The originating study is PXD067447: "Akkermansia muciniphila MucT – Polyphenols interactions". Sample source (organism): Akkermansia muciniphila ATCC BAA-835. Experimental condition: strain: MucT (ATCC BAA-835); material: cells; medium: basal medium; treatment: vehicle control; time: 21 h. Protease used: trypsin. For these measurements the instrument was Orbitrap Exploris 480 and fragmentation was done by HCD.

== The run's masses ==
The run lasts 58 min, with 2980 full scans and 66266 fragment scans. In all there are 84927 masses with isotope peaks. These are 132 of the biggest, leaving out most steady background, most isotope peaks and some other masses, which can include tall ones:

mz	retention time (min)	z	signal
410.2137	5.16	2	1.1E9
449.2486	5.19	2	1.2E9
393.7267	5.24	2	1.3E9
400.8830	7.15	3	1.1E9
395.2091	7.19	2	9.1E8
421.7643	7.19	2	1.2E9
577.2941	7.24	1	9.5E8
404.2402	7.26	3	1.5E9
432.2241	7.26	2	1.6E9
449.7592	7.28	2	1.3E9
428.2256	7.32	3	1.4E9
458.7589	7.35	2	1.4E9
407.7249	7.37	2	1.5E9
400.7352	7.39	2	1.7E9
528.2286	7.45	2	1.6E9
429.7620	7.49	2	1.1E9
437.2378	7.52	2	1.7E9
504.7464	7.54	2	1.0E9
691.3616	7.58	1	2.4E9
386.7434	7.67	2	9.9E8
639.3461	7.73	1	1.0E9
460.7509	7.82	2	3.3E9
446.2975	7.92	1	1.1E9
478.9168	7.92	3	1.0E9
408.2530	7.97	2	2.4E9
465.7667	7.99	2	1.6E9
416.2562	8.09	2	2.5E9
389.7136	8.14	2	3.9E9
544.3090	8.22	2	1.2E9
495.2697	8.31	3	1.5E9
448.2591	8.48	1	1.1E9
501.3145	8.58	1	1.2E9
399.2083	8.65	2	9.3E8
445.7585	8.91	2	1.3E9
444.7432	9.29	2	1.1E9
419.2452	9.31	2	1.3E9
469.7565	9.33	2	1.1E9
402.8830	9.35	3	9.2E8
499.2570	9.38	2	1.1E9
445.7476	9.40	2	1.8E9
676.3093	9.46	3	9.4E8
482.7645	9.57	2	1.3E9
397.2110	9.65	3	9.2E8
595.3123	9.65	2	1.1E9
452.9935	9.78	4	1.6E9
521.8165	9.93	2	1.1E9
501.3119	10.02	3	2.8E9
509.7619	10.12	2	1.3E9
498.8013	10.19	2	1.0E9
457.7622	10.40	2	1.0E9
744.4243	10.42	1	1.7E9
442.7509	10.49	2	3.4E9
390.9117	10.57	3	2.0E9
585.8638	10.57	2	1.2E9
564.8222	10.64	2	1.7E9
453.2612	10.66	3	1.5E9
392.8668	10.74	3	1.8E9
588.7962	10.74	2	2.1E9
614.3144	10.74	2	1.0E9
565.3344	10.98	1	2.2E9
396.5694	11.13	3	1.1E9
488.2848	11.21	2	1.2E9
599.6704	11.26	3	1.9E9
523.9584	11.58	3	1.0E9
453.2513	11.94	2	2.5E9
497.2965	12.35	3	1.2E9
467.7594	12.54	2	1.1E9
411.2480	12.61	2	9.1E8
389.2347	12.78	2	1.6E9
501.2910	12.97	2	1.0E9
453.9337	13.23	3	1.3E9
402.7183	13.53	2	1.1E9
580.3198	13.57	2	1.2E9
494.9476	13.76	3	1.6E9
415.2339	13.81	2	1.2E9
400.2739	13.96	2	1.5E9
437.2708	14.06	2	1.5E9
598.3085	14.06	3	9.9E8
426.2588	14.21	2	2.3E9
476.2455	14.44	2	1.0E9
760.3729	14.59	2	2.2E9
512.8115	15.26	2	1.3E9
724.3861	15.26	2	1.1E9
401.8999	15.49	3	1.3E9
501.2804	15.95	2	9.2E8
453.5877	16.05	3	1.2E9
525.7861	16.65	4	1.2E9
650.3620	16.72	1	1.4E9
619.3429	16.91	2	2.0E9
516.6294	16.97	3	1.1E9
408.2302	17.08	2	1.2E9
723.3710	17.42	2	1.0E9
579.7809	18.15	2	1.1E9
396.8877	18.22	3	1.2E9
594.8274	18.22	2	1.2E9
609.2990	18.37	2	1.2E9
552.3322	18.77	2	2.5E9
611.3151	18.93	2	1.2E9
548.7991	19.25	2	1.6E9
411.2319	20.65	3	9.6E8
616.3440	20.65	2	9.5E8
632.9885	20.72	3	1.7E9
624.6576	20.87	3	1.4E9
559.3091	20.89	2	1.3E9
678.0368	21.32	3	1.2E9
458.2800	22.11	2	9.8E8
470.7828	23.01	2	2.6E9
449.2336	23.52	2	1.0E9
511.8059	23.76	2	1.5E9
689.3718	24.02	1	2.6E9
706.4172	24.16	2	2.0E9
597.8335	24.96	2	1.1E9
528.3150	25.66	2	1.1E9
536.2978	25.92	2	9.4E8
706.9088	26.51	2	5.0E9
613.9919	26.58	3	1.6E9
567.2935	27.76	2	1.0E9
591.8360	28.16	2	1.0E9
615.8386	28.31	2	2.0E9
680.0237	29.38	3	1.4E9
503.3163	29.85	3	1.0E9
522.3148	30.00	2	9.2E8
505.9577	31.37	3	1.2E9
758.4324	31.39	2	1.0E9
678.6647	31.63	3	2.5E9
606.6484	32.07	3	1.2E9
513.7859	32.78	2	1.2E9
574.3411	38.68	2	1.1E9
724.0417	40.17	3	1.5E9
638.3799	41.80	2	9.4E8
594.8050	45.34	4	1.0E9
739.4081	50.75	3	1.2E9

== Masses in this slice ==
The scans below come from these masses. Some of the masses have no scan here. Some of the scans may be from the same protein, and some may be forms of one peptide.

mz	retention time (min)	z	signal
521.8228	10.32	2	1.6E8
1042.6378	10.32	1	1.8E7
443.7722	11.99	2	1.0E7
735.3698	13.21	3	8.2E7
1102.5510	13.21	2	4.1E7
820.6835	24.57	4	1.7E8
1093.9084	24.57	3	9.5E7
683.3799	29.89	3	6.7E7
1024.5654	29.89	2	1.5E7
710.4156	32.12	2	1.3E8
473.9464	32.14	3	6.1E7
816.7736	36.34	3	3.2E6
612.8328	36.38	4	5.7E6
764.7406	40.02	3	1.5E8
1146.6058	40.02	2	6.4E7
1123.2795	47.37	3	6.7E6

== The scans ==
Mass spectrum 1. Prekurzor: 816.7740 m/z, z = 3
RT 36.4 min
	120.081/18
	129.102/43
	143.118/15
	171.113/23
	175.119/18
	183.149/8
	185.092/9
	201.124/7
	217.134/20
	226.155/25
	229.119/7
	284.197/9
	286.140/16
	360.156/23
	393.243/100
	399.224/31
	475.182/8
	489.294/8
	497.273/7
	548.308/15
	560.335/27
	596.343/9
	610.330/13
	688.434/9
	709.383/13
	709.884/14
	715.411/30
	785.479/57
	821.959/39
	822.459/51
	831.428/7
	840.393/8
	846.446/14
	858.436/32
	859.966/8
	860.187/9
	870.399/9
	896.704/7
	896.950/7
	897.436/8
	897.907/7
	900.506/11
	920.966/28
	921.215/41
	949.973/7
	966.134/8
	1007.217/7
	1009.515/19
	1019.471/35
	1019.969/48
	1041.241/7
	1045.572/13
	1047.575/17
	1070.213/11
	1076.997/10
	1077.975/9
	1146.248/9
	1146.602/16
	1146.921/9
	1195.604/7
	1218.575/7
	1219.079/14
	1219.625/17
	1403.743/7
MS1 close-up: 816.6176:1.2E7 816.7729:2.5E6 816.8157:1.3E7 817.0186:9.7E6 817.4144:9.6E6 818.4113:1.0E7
Match: FVLKEPMSLPSPIYMPIDSKR
Confidence: 0.90
Peak annotations:
* 120.081 = imm F
* 175.119 = y1
* 610.330 = y10++
* 715.411 = y6
* 846.446 = y7
* 1009.515 = y8
* 1045.572 = b9
* 1403.743 = y12

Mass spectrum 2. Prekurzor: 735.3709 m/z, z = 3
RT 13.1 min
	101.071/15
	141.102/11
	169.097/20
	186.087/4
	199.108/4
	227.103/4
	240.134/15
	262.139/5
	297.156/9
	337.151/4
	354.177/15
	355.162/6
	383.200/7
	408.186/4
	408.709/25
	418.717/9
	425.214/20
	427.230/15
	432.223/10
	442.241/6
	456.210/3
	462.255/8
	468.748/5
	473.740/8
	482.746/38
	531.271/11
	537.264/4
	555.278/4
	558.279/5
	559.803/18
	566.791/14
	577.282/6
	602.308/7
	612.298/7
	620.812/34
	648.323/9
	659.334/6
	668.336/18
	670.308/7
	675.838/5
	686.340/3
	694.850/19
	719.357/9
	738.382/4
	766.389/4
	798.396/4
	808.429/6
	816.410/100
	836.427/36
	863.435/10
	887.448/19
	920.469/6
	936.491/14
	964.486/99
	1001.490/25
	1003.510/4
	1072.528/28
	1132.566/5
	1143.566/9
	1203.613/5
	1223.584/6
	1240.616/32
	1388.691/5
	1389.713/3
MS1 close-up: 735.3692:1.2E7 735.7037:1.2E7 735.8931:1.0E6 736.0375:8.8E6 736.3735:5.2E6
Match: TPSRPEPAQPAANAPAADTVDK
Confidence: 0.99
Peak annotations:
* 101.071 = imm Q
* 141.102 = int(PA-CO)
* 169.097 = int(PA)
* 186.087 = int(AN)
* 199.108 = b2
* 227.103 = int(PE)
* 240.134 = int(PAA)
* 262.139 = y2
* 297.156 = int(PAQ)
* 354.177 = int(PAAN)
* 355.162 = int(PAAD)
* 383.200 = b7++
* 408.709 = y8++
* 418.717 = b8++
* 425.214 = b4-NH3
* 442.241 = b4
* 456.210 = int(PAADT)
* 462.255 = y4
* 473.740 = b9-H2O++
* 482.746 = b9++
* 531.271 = b10++
* 555.278 = int(PAADTV)
* 558.279 = b11-NH3++
* 566.791 = b11++
* 577.282 = y5
* 602.308 = b12++
* 612.298 = y13-NH3++
* 620.812 = y13++
* 648.323 = y6
* 659.334 = b13++
* 668.336 = b6
* 675.838 = y14-H2O++
* 686.340 = b14-NH3++
* 694.850 = b14++
* 719.357 = y7
* 798.396 = y8-H2O
* 808.429 = a8
* 816.410 = y8
* 836.427 = b8
* 887.448 = y9
* 936.491 = a9
* 964.486 = b9
* 1001.490 = y10
* 1003.510 = y20++
* 1072.528 = y11
* 1132.566 = b11
* 1143.566 = y12
* 1203.613 = b12
* 1223.584 = y13-NH3
* 1240.616 = y13
* 1388.691 = b14

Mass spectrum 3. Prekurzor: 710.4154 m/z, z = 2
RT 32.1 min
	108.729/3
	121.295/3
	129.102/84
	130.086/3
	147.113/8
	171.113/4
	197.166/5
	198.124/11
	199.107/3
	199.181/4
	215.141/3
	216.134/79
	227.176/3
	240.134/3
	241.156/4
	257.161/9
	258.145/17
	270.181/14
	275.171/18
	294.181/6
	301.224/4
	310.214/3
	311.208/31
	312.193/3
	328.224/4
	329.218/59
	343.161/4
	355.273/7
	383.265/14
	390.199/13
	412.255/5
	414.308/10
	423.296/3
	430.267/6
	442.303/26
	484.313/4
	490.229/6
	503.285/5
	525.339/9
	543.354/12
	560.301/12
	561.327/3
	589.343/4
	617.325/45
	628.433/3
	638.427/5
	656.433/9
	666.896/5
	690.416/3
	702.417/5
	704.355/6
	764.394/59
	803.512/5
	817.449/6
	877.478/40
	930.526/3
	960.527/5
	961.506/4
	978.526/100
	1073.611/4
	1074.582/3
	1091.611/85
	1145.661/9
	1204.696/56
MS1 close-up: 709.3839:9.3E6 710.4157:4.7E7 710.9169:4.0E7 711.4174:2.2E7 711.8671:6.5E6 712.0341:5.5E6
Match: SKIITLFGGLDQK
Confidence: 0.99
Peak annotations:
* 129.102 = y1-H2O
* 130.086 = y1-NH3
* 147.113 = y1
* 171.113 = int(GL)
* 198.124 = b2-H2O
* 199.107 = b2-NH3
* 199.181 = int(II-CO)
* 215.141 = int(IT)
* 216.134 = b2
* 227.176 = int(II)
* 257.161 = y2-H2O
* 258.145 = y2-NH3
* 275.171 = y2
* 301.224 = a3
* 310.214 = int(IIT-H2O)
* 311.208 = b3-H2O
* 312.193 = b3-NH3
* 328.224 = int(IIT)
* 329.218 = b3
* 343.161 = int(GGLD)
* 355.273 = int(KII)
* 390.199 = y3
* 414.308 = a4
* 442.303 = b4
* 503.285 = y4
* 525.339 = b5-H2O
* 543.354 = b5
* 560.301 = y5
* 617.325 = y6
* 638.427 = b6-H2O
* 656.433 = b6
* 666.896 = y12++
* 764.394 = y7
* 877.478 = y8
* 961.506 = y9-NH3
* 978.526 = y9
* 1074.582 = y10-NH3
* 1091.611 = y10
* 1145.661 = b11
* 1204.696 = y11

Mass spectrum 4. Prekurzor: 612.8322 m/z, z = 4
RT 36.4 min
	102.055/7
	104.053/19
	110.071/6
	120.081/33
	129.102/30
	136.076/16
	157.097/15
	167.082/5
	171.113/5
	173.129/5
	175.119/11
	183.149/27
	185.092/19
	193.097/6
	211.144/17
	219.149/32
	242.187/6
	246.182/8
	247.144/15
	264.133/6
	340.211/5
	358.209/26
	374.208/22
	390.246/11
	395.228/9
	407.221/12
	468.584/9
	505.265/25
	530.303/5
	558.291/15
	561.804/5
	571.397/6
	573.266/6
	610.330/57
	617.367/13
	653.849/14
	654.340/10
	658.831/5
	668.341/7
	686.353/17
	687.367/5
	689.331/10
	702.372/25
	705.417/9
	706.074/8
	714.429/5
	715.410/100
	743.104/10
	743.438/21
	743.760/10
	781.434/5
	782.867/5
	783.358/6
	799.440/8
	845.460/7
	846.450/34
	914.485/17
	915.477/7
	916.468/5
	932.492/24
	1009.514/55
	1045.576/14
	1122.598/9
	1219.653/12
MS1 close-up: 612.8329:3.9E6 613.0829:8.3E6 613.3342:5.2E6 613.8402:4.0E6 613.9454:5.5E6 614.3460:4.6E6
The same neutral mass as scan 1, at another charge and at about the same time. Shared peaks include scan 1's b9, y1, y6, y7, y8 and y10++.
Match: FVLKEPMSLPSPIYMPIDSKR
Confidence: 0.99
Peak annotations:
* 102.055 = imm E
* 104.053 = imm M
* 120.081 = imm F
* 136.076 = imm Y
* 157.097 = int(PS-CO)
* 167.082 = int(PS-H2O)
* 175.119 = y1
* 183.149 = int(LP-CO)
* 185.092 = int(PS)
* 211.144 = int(LP)
* 219.149 = a2
* 242.187 = int(LK)
* 247.144 = b2
* 358.209 = y6++
* 374.208 = int(PIY)
* 390.246 = y3
* 395.228 = int(LPSP)
* 407.221 = y10+++
* 468.584 = y12+++
* 558.291 = int(PSPIY)
* 561.804 = y9++
* 610.330 = y10++
* 617.367 = b5
* 653.849 = y11++
* 654.340 = y17+++
* 689.331 = int(PSPIYM)
* 702.372 = y12++
* 715.410 = y6
* 845.460 = b7
* 846.450 = y7
* 914.485 = b8-H2O
* 916.468 = y16++
* 932.492 = b8
* 1009.514 = y8
* 1045.576 = b9
* 1122.598 = y9
* 1219.653 = y10

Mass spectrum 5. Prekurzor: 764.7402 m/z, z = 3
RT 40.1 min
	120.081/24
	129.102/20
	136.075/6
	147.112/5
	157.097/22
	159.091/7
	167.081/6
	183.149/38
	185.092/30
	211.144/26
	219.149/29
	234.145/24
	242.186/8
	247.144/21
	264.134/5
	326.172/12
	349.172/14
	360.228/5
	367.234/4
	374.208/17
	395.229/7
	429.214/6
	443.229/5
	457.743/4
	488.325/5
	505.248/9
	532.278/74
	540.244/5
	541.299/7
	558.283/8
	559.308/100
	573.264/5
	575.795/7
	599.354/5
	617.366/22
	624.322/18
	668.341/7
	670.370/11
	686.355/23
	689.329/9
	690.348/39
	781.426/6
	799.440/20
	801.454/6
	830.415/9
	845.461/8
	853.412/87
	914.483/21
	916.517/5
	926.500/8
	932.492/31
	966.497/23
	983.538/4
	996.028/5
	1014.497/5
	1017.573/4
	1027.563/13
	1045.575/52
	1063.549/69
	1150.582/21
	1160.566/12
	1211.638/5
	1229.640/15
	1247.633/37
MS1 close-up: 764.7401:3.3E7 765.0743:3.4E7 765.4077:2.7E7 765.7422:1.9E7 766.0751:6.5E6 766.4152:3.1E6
Compared with scan 4, this peptide measures about 156.10 Da lighter. Shared peaks include scan 4's b2, b5, b7, b8 and b9. Moved by the same mass: scan 4's y3 to 234.145 (y2 here), y6 to 559.308 (y5 here), y7 to 690.348 (y6 here), y8 to 853.412 (y7 here), y9 to 966.497 (y8 here).
Match: FVLKEPMSLPSPIYMPIDSK
Confidence: 0.99
Peak annotations:
* 120.081 = imm F
* 129.102 = y1-H2O
* 136.075 = imm Y
* 147.112 = y1
* 157.097 = int(PS-CO)
* 167.081 = int(PS-H2O)
* 183.149 = int(LP-CO)
* 185.092 = int(PS)
* 211.144 = int(LP)
* 219.149 = a2
* 234.145 = y2
* 242.186 = int(LK)
* 247.144 = b2
* 326.172 = int(PID)
* 349.172 = y3
* 360.228 = b3
* 374.208 = int(PIY)
* 395.229 = int(LPSP)
* 429.214 = int(PMSL)
* 457.743 = b8-H2O++
* 488.325 = b4
* 505.248 = int(PIYM)
* 532.278 = y9++
* 541.299 = y5-H2O
* 559.308 = y5
* 575.795 = y10++
* 599.354 = b5-H2O
* 617.366 = b5
* 624.322 = y11++
* 689.329 = int(PSPIYM)
* 690.348 = y6
* 845.461 = b7
* 853.412 = y7
* 914.483 = b8-H2O
* 932.492 = b8
* 966.497 = y8
* 1017.573 = a9
* 1027.563 = b9-H2O
* 1045.575 = b9
* 1063.549 = y9
* 1150.582 = y10
* 1211.638 = b11-H2O
* 1247.633 = y11

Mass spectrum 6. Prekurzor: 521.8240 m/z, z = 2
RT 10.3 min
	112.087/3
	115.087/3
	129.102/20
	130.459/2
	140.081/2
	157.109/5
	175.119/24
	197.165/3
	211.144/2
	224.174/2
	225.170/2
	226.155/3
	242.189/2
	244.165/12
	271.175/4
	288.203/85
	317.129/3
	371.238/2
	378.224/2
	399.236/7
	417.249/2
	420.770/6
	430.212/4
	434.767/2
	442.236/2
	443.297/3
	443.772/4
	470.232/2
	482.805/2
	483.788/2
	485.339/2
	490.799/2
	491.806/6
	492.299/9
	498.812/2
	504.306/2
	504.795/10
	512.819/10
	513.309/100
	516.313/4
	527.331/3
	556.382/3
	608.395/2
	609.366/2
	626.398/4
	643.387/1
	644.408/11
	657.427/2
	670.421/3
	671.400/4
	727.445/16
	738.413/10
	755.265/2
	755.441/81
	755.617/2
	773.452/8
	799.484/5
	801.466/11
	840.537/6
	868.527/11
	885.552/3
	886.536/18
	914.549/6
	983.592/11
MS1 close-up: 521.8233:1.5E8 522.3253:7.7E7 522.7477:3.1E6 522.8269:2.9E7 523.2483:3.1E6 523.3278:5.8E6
Match: RLEKVEIR
Confidence: 0.99
Peak annotations:
* 112.087 = imm R-NH3
* 157.109 = y1-H2O
* 175.119 = y1
* 271.175 = y2-NH3
* 288.203 = y2
* 371.238 = a3
* 378.224 = b6++
* 399.236 = b3
* 417.249 = y3
* 434.767 = b7++
* 443.772 = y7++
* 512.819 = parent-H2O++
* 513.309 = parent-NH3++
* 516.313 = y4
* 527.331 = b4
* 608.395 = b5-H2O
* 609.366 = b5-NH3
* 626.398 = b5
* 644.408 = y5
* 727.445 = a6
* 738.413 = b6-NH3
* 755.441 = b6
* 773.452 = y6
* 868.527 = b7
* 886.536 = y7

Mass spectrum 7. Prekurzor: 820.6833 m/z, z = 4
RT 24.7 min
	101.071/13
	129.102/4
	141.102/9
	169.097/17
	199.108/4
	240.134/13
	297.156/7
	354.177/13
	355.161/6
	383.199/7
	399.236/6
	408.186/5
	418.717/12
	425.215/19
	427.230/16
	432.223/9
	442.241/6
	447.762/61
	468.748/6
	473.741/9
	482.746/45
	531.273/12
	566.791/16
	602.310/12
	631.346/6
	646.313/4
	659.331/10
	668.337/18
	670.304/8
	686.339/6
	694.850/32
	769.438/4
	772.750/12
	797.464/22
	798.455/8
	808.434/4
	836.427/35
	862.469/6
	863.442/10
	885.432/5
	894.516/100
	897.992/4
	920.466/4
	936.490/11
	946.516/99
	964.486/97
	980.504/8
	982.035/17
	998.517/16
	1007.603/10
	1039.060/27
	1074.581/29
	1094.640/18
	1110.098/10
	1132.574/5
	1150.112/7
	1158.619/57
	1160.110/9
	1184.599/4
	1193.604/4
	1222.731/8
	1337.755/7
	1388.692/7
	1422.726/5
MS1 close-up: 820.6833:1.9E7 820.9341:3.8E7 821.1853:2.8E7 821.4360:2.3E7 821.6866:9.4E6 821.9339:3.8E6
Relative to scan 2, this peptide measures about 1075.61 Da heavier. Shared peaks include scan 2's b9++, b10++, b11, b11++, b12++, b13++, b14 and b14++. Shifted by that mass, divided by the ion's charge: that scan's y2 to 1337.755 (y13 here), y8++ to 946.516 (y19++ here), y13++ to 1158.619 (y24++ here).
Match: TPSRPEPAQPAANAPAADTVDKSLPPAAVNGIR
Confidence: 0.99
Peak annotations:
* 101.071 = imm Q
* 141.102 = int(PA-CO)
* 169.097 = int(PA)
* 199.108 = b2
* 240.134 = int(PAA)
* 297.156 = int(PAQ)
* 354.177 = int(PAAN)
* 355.161 = int(PAAD)
* 383.199 = b7++
* 399.236 = y8++
* 418.717 = b8++
* 425.215 = b4-NH3
* 442.241 = b4
* 447.762 = y9++
* 473.741 = b9-H2O++
* 482.746 = b9++
* 531.273 = b10++
* 566.791 = b11++
* 602.310 = b12++
* 631.346 = y19+++
* 659.331 = b13++
* 668.337 = b6
* 686.339 = b14-NH3++
* 694.850 = b14++
* 769.438 = y15++
* 772.750 = y24+++
* 797.464 = y8
* 808.434 = a8
* 836.427 = b8
* 862.469 = y17++
* 894.516 = y9
* 897.992 = y18++
* 936.490 = a9
* 946.516 = y19++
* 964.486 = b9
* 982.035 = y20++
* 1007.603 = y10
* 1039.060 = y21++
* 1074.581 = y22++
* 1094.640 = y11
* 1110.098 = y23++
* 1132.574 = b11
* 1150.112 = y24-NH3++
* 1158.619 = y24++
* 1184.599 = b24-H2O++
* 1193.604 = b24++
* 1222.731 = y12
* 1337.755 = y13
* 1388.692 = b14

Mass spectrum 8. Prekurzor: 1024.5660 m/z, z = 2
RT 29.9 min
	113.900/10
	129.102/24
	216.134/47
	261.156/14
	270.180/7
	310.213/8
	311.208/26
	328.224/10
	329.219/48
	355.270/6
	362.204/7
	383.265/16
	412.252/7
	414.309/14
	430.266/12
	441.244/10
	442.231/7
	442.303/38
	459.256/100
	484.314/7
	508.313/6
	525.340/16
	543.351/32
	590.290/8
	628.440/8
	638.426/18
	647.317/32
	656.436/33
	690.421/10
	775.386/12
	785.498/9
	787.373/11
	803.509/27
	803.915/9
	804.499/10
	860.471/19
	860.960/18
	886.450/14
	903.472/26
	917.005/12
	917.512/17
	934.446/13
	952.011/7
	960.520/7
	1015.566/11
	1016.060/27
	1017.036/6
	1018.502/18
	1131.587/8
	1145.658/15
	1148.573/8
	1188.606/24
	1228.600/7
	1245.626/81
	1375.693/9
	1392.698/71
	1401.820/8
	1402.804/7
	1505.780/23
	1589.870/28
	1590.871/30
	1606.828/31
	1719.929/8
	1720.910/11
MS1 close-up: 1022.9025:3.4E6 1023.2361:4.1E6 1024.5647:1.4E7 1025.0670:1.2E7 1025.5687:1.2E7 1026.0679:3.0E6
Compared with scan 3, this peptide measures about 628.30 Da heavier. The peaks in common include scan 3's b2, b3, b4, b5, b6 and b11. Shifted by that mass: that scan's y2 to 903.472 (y8 here), y3 to 1018.502 (y9 here), y4 to 1131.587 (y10 here), y5 to 1188.606 (y11 here), y6 to 1245.626 (y12 here).
Match: SKIITLFGGLDQKGMPTNK
Confidence: 0.99
Peak annotations:
* 129.102 = y1-H2O
* 216.134 = b2
* 261.156 = y2
* 310.213 = int(IIT-H2O)
* 311.208 = b3-H2O
* 328.224 = int(IIT)
* 329.219 = b3
* 355.270 = int(KII)
* 362.204 = y3
* 414.309 = a4
* 441.244 = y4-H2O
* 442.231 = y4-NH3
* 442.303 = b4
* 459.256 = y4
* 525.340 = b5-H2O
* 543.351 = b5
* 628.440 = a6
* 638.426 = b6-H2O
* 647.317 = y6
* 656.436 = b6
* 785.498 = b7-H2O
* 803.509 = b7
* 803.915 = y15++
* 886.450 = y8-NH3
* 903.472 = y8
* 917.005 = y17++
* 917.512 = y17++ 13C
* 1015.566 = parent-H2O++
* 1016.060 = parent-NH3++
* 1018.502 = y9
* 1131.587 = y10
* 1145.658 = b11
* 1188.606 = y11
* 1228.600 = y12-NH3
* 1245.626 = y12
* 1392.698 = y13
* 1401.820 = b13
* 1505.780 = y14
* 1589.870 = b15
* 1590.871 = b15 13C
* 1606.828 = y15

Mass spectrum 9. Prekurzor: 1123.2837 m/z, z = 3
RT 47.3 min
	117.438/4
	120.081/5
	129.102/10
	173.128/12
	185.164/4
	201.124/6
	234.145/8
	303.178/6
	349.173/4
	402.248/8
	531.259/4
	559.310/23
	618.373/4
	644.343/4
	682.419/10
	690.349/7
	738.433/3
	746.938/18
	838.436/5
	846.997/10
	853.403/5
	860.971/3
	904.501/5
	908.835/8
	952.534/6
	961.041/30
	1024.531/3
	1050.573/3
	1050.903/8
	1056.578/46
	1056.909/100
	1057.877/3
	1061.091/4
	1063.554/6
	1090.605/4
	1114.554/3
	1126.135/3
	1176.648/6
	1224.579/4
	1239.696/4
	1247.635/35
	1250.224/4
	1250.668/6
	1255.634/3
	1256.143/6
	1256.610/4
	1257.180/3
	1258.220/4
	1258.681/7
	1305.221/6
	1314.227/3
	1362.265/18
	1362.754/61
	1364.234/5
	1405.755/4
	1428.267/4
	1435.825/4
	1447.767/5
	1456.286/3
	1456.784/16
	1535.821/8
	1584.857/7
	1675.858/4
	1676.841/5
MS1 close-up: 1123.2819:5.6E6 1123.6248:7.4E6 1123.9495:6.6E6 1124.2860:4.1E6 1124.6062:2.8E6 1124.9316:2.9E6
Compared with scan 5, this peptide measures about 1075.63 Da heavier. Recurring here: that scan's y2, y3, y5, y6, y7, y9 and y11.
Match: SLPPAAVNGIRFVLKEPMSLPSPIYMPIDSK
Confidence: 0.90
Peak annotations:
* 120.081 = imm F
* 129.102 = y1-H2O
* 173.128 = a2
* 201.124 = b2
* 234.145 = y2
* 349.173 = y3
* 559.310 = y5
* 618.373 = b7-H2O
* 690.349 = y6
* 838.436 = y15++
* 846.997 = b16++
* 853.403 = y7
* 952.534 = b18-NH3++
* 961.041 = b18++
* 1056.578 = y29+++
* 1056.909 = y29+++ 13C
* 1061.091 = b20++
* 1063.554 = y9
* 1247.635 = y11
* 1258.220 = b24++
* 1435.825 = b14
* 1447.767 = y13
* 1535.821 = y28++
* 1675.858 = y15

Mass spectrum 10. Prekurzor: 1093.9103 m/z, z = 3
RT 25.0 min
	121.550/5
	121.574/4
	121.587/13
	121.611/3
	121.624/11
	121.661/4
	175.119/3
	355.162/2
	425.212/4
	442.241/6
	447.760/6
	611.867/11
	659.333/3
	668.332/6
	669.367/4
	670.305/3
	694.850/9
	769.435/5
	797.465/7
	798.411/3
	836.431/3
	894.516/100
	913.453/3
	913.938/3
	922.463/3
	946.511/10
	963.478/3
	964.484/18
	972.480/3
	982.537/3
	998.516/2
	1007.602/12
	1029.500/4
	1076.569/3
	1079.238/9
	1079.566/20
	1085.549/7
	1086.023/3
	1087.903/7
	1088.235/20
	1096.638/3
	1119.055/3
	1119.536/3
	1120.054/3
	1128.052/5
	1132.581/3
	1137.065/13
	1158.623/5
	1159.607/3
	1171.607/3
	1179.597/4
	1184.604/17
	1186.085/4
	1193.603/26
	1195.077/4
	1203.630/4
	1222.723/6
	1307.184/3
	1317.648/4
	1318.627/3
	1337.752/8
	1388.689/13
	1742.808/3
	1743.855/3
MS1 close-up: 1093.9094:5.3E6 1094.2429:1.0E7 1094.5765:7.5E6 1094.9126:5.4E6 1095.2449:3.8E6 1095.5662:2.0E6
The same neutral mass as scan 7, in a different charge state and at about the same time. The peaks in common include that scan's y9, y9++, y10, y12, y13, y15++, y19++ and y24++.
Match: TPSRPEPAQPAANAPAADTVDKSLPPAAVNGIR
Confidence: 0.99
Peak annotations:
* 175.119 = y1
* 355.162 = int(PAAD)
* 425.212 = b4-NH3
* 442.241 = b4
* 447.760 = y9++
* 611.867 = y12++
* 659.333 = b13++
* 668.332 = b6
* 694.850 = b14++
* 769.435 = y15++
* 797.465 = y8
* 836.431 = b8
* 894.516 = y9
* 913.453 = b19-H2O++
* 913.938 = b19-NH3++
* 922.463 = b19++
* 946.511 = y19++
* 963.478 = b20-NH3++
* 964.484 = b9
* 1007.602 = y10
* 1029.500 = b21++
* 1087.903 = parent-H2O+++
* 1088.235 = parent-NH3+++
* 1128.052 = b23-H2O++
* 1132.581 = b11
* 1137.065 = b23++
* 1158.623 = y24++
* 1184.604 = b24-H2O++
* 1193.603 = b24++
* 1203.630 = b12
* 1222.723 = y12
* 1317.648 = b13
* 1337.752 = y13
* 1388.689 = b14

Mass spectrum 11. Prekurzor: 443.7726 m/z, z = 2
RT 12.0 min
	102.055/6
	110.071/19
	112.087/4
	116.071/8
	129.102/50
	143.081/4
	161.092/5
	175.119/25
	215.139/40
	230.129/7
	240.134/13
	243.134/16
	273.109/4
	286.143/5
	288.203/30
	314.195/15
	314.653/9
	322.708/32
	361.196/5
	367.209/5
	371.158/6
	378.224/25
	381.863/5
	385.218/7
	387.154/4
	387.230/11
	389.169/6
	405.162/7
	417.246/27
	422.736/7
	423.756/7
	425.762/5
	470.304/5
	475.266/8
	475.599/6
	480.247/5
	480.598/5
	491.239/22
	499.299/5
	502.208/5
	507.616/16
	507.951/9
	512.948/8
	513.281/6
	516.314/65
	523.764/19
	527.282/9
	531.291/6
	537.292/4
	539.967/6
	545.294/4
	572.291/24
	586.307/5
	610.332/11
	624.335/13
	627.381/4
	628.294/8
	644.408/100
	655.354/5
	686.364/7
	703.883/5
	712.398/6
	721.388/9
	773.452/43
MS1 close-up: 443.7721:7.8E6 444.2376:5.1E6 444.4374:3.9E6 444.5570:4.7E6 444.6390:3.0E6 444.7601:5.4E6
Compared with scan 6, this peptide measures about 156.10 Da lighter. The peaks in common include that scan's y1, y2, y3, y4, y5 and y6. Moved by the same mass: that scan's b3 to 243.134 (b2 here).
Match: LEKVEIR
Confidence: 0.99
Peak annotations:
* 102.055 = imm E
* 112.087 = imm R-NH3
* 175.119 = y1
* 215.139 = a2
* 243.134 = b2
* 288.203 = y2
* 314.195 = y5-NH3++
* 322.708 = y5++
* 378.224 = y6-H2O++
* 387.230 = y6++
* 417.246 = y3
* 516.314 = y4
* 627.381 = y5-NH3
* 644.408 = y5
* 773.452 = y6
Further peaks fit a co-eluting peptide: ERVPQPPPGPEK (3+), giving b3 385.218, y5 527.282, b5 610.332, y6 624.335, y7 721.388

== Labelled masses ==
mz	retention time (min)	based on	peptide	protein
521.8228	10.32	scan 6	RLEKVEIR	Uncharacterized protein (B2ULX4)
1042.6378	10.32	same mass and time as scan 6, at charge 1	RLEKVEIR	Uncharacterized protein (B2ULX4)
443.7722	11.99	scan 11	LEKVEIR	Uncharacterized protein (B2ULX4)
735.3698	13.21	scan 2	TPSRPEPAQPAANAPAADTVDK	Uncharacterized protein (B2ULX4)
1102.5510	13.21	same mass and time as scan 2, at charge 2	TPSRPEPAQPAANAPAADTVDK	Uncharacterized protein (B2ULX4)
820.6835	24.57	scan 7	TPSRPEPAQPAANAPAADTVDKSLPPAAVNGIR	Uncharacterized protein (B2ULX4)
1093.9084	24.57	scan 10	TPSRPEPAQPAANAPAADTVDKSLPPAAVNGIR	Uncharacterized protein (B2ULX4)
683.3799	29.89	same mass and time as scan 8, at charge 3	SKIITLFGGLDQKGMPTNK	Uncharacterized protein (B2ULX4)
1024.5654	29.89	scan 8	SKIITLFGGLDQKGMPTNK	Uncharacterized protein (B2ULX4)
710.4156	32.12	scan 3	SKIITLFGGLDQK	Uncharacterized protein (B2ULX4)
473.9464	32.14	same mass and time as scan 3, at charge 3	SKIITLFGGLDQK	Uncharacterized protein (B2ULX4)
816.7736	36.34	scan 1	FVLKEPMSLPSPIYMPIDSKR	Uncharacterized protein (B2ULX4)
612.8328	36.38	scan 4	FVLKEPMSLPSPIYMPIDSKR	Uncharacterized protein (B2ULX4)
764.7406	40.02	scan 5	FVLKEPMSLPSPIYMPIDSK	Uncharacterized protein (B2ULX4)
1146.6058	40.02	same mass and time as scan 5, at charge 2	FVLKEPMSLPSPIYMPIDSK	Uncharacterized protein (B2ULX4)
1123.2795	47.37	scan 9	SLPPAAVNGIRFVLKEPMSLPSPIYMPIDSK	Uncharacterized protein (B2ULX4)

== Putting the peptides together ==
- Scans 1, 2, 3, 4, 5, 6, 7, 8, 9, 10 and 11: 9 peptides of Uncharacterized protein (Amuc_0174, B2ULX4). These scans cover residues 40-100 and 113-131 of its 285 residues.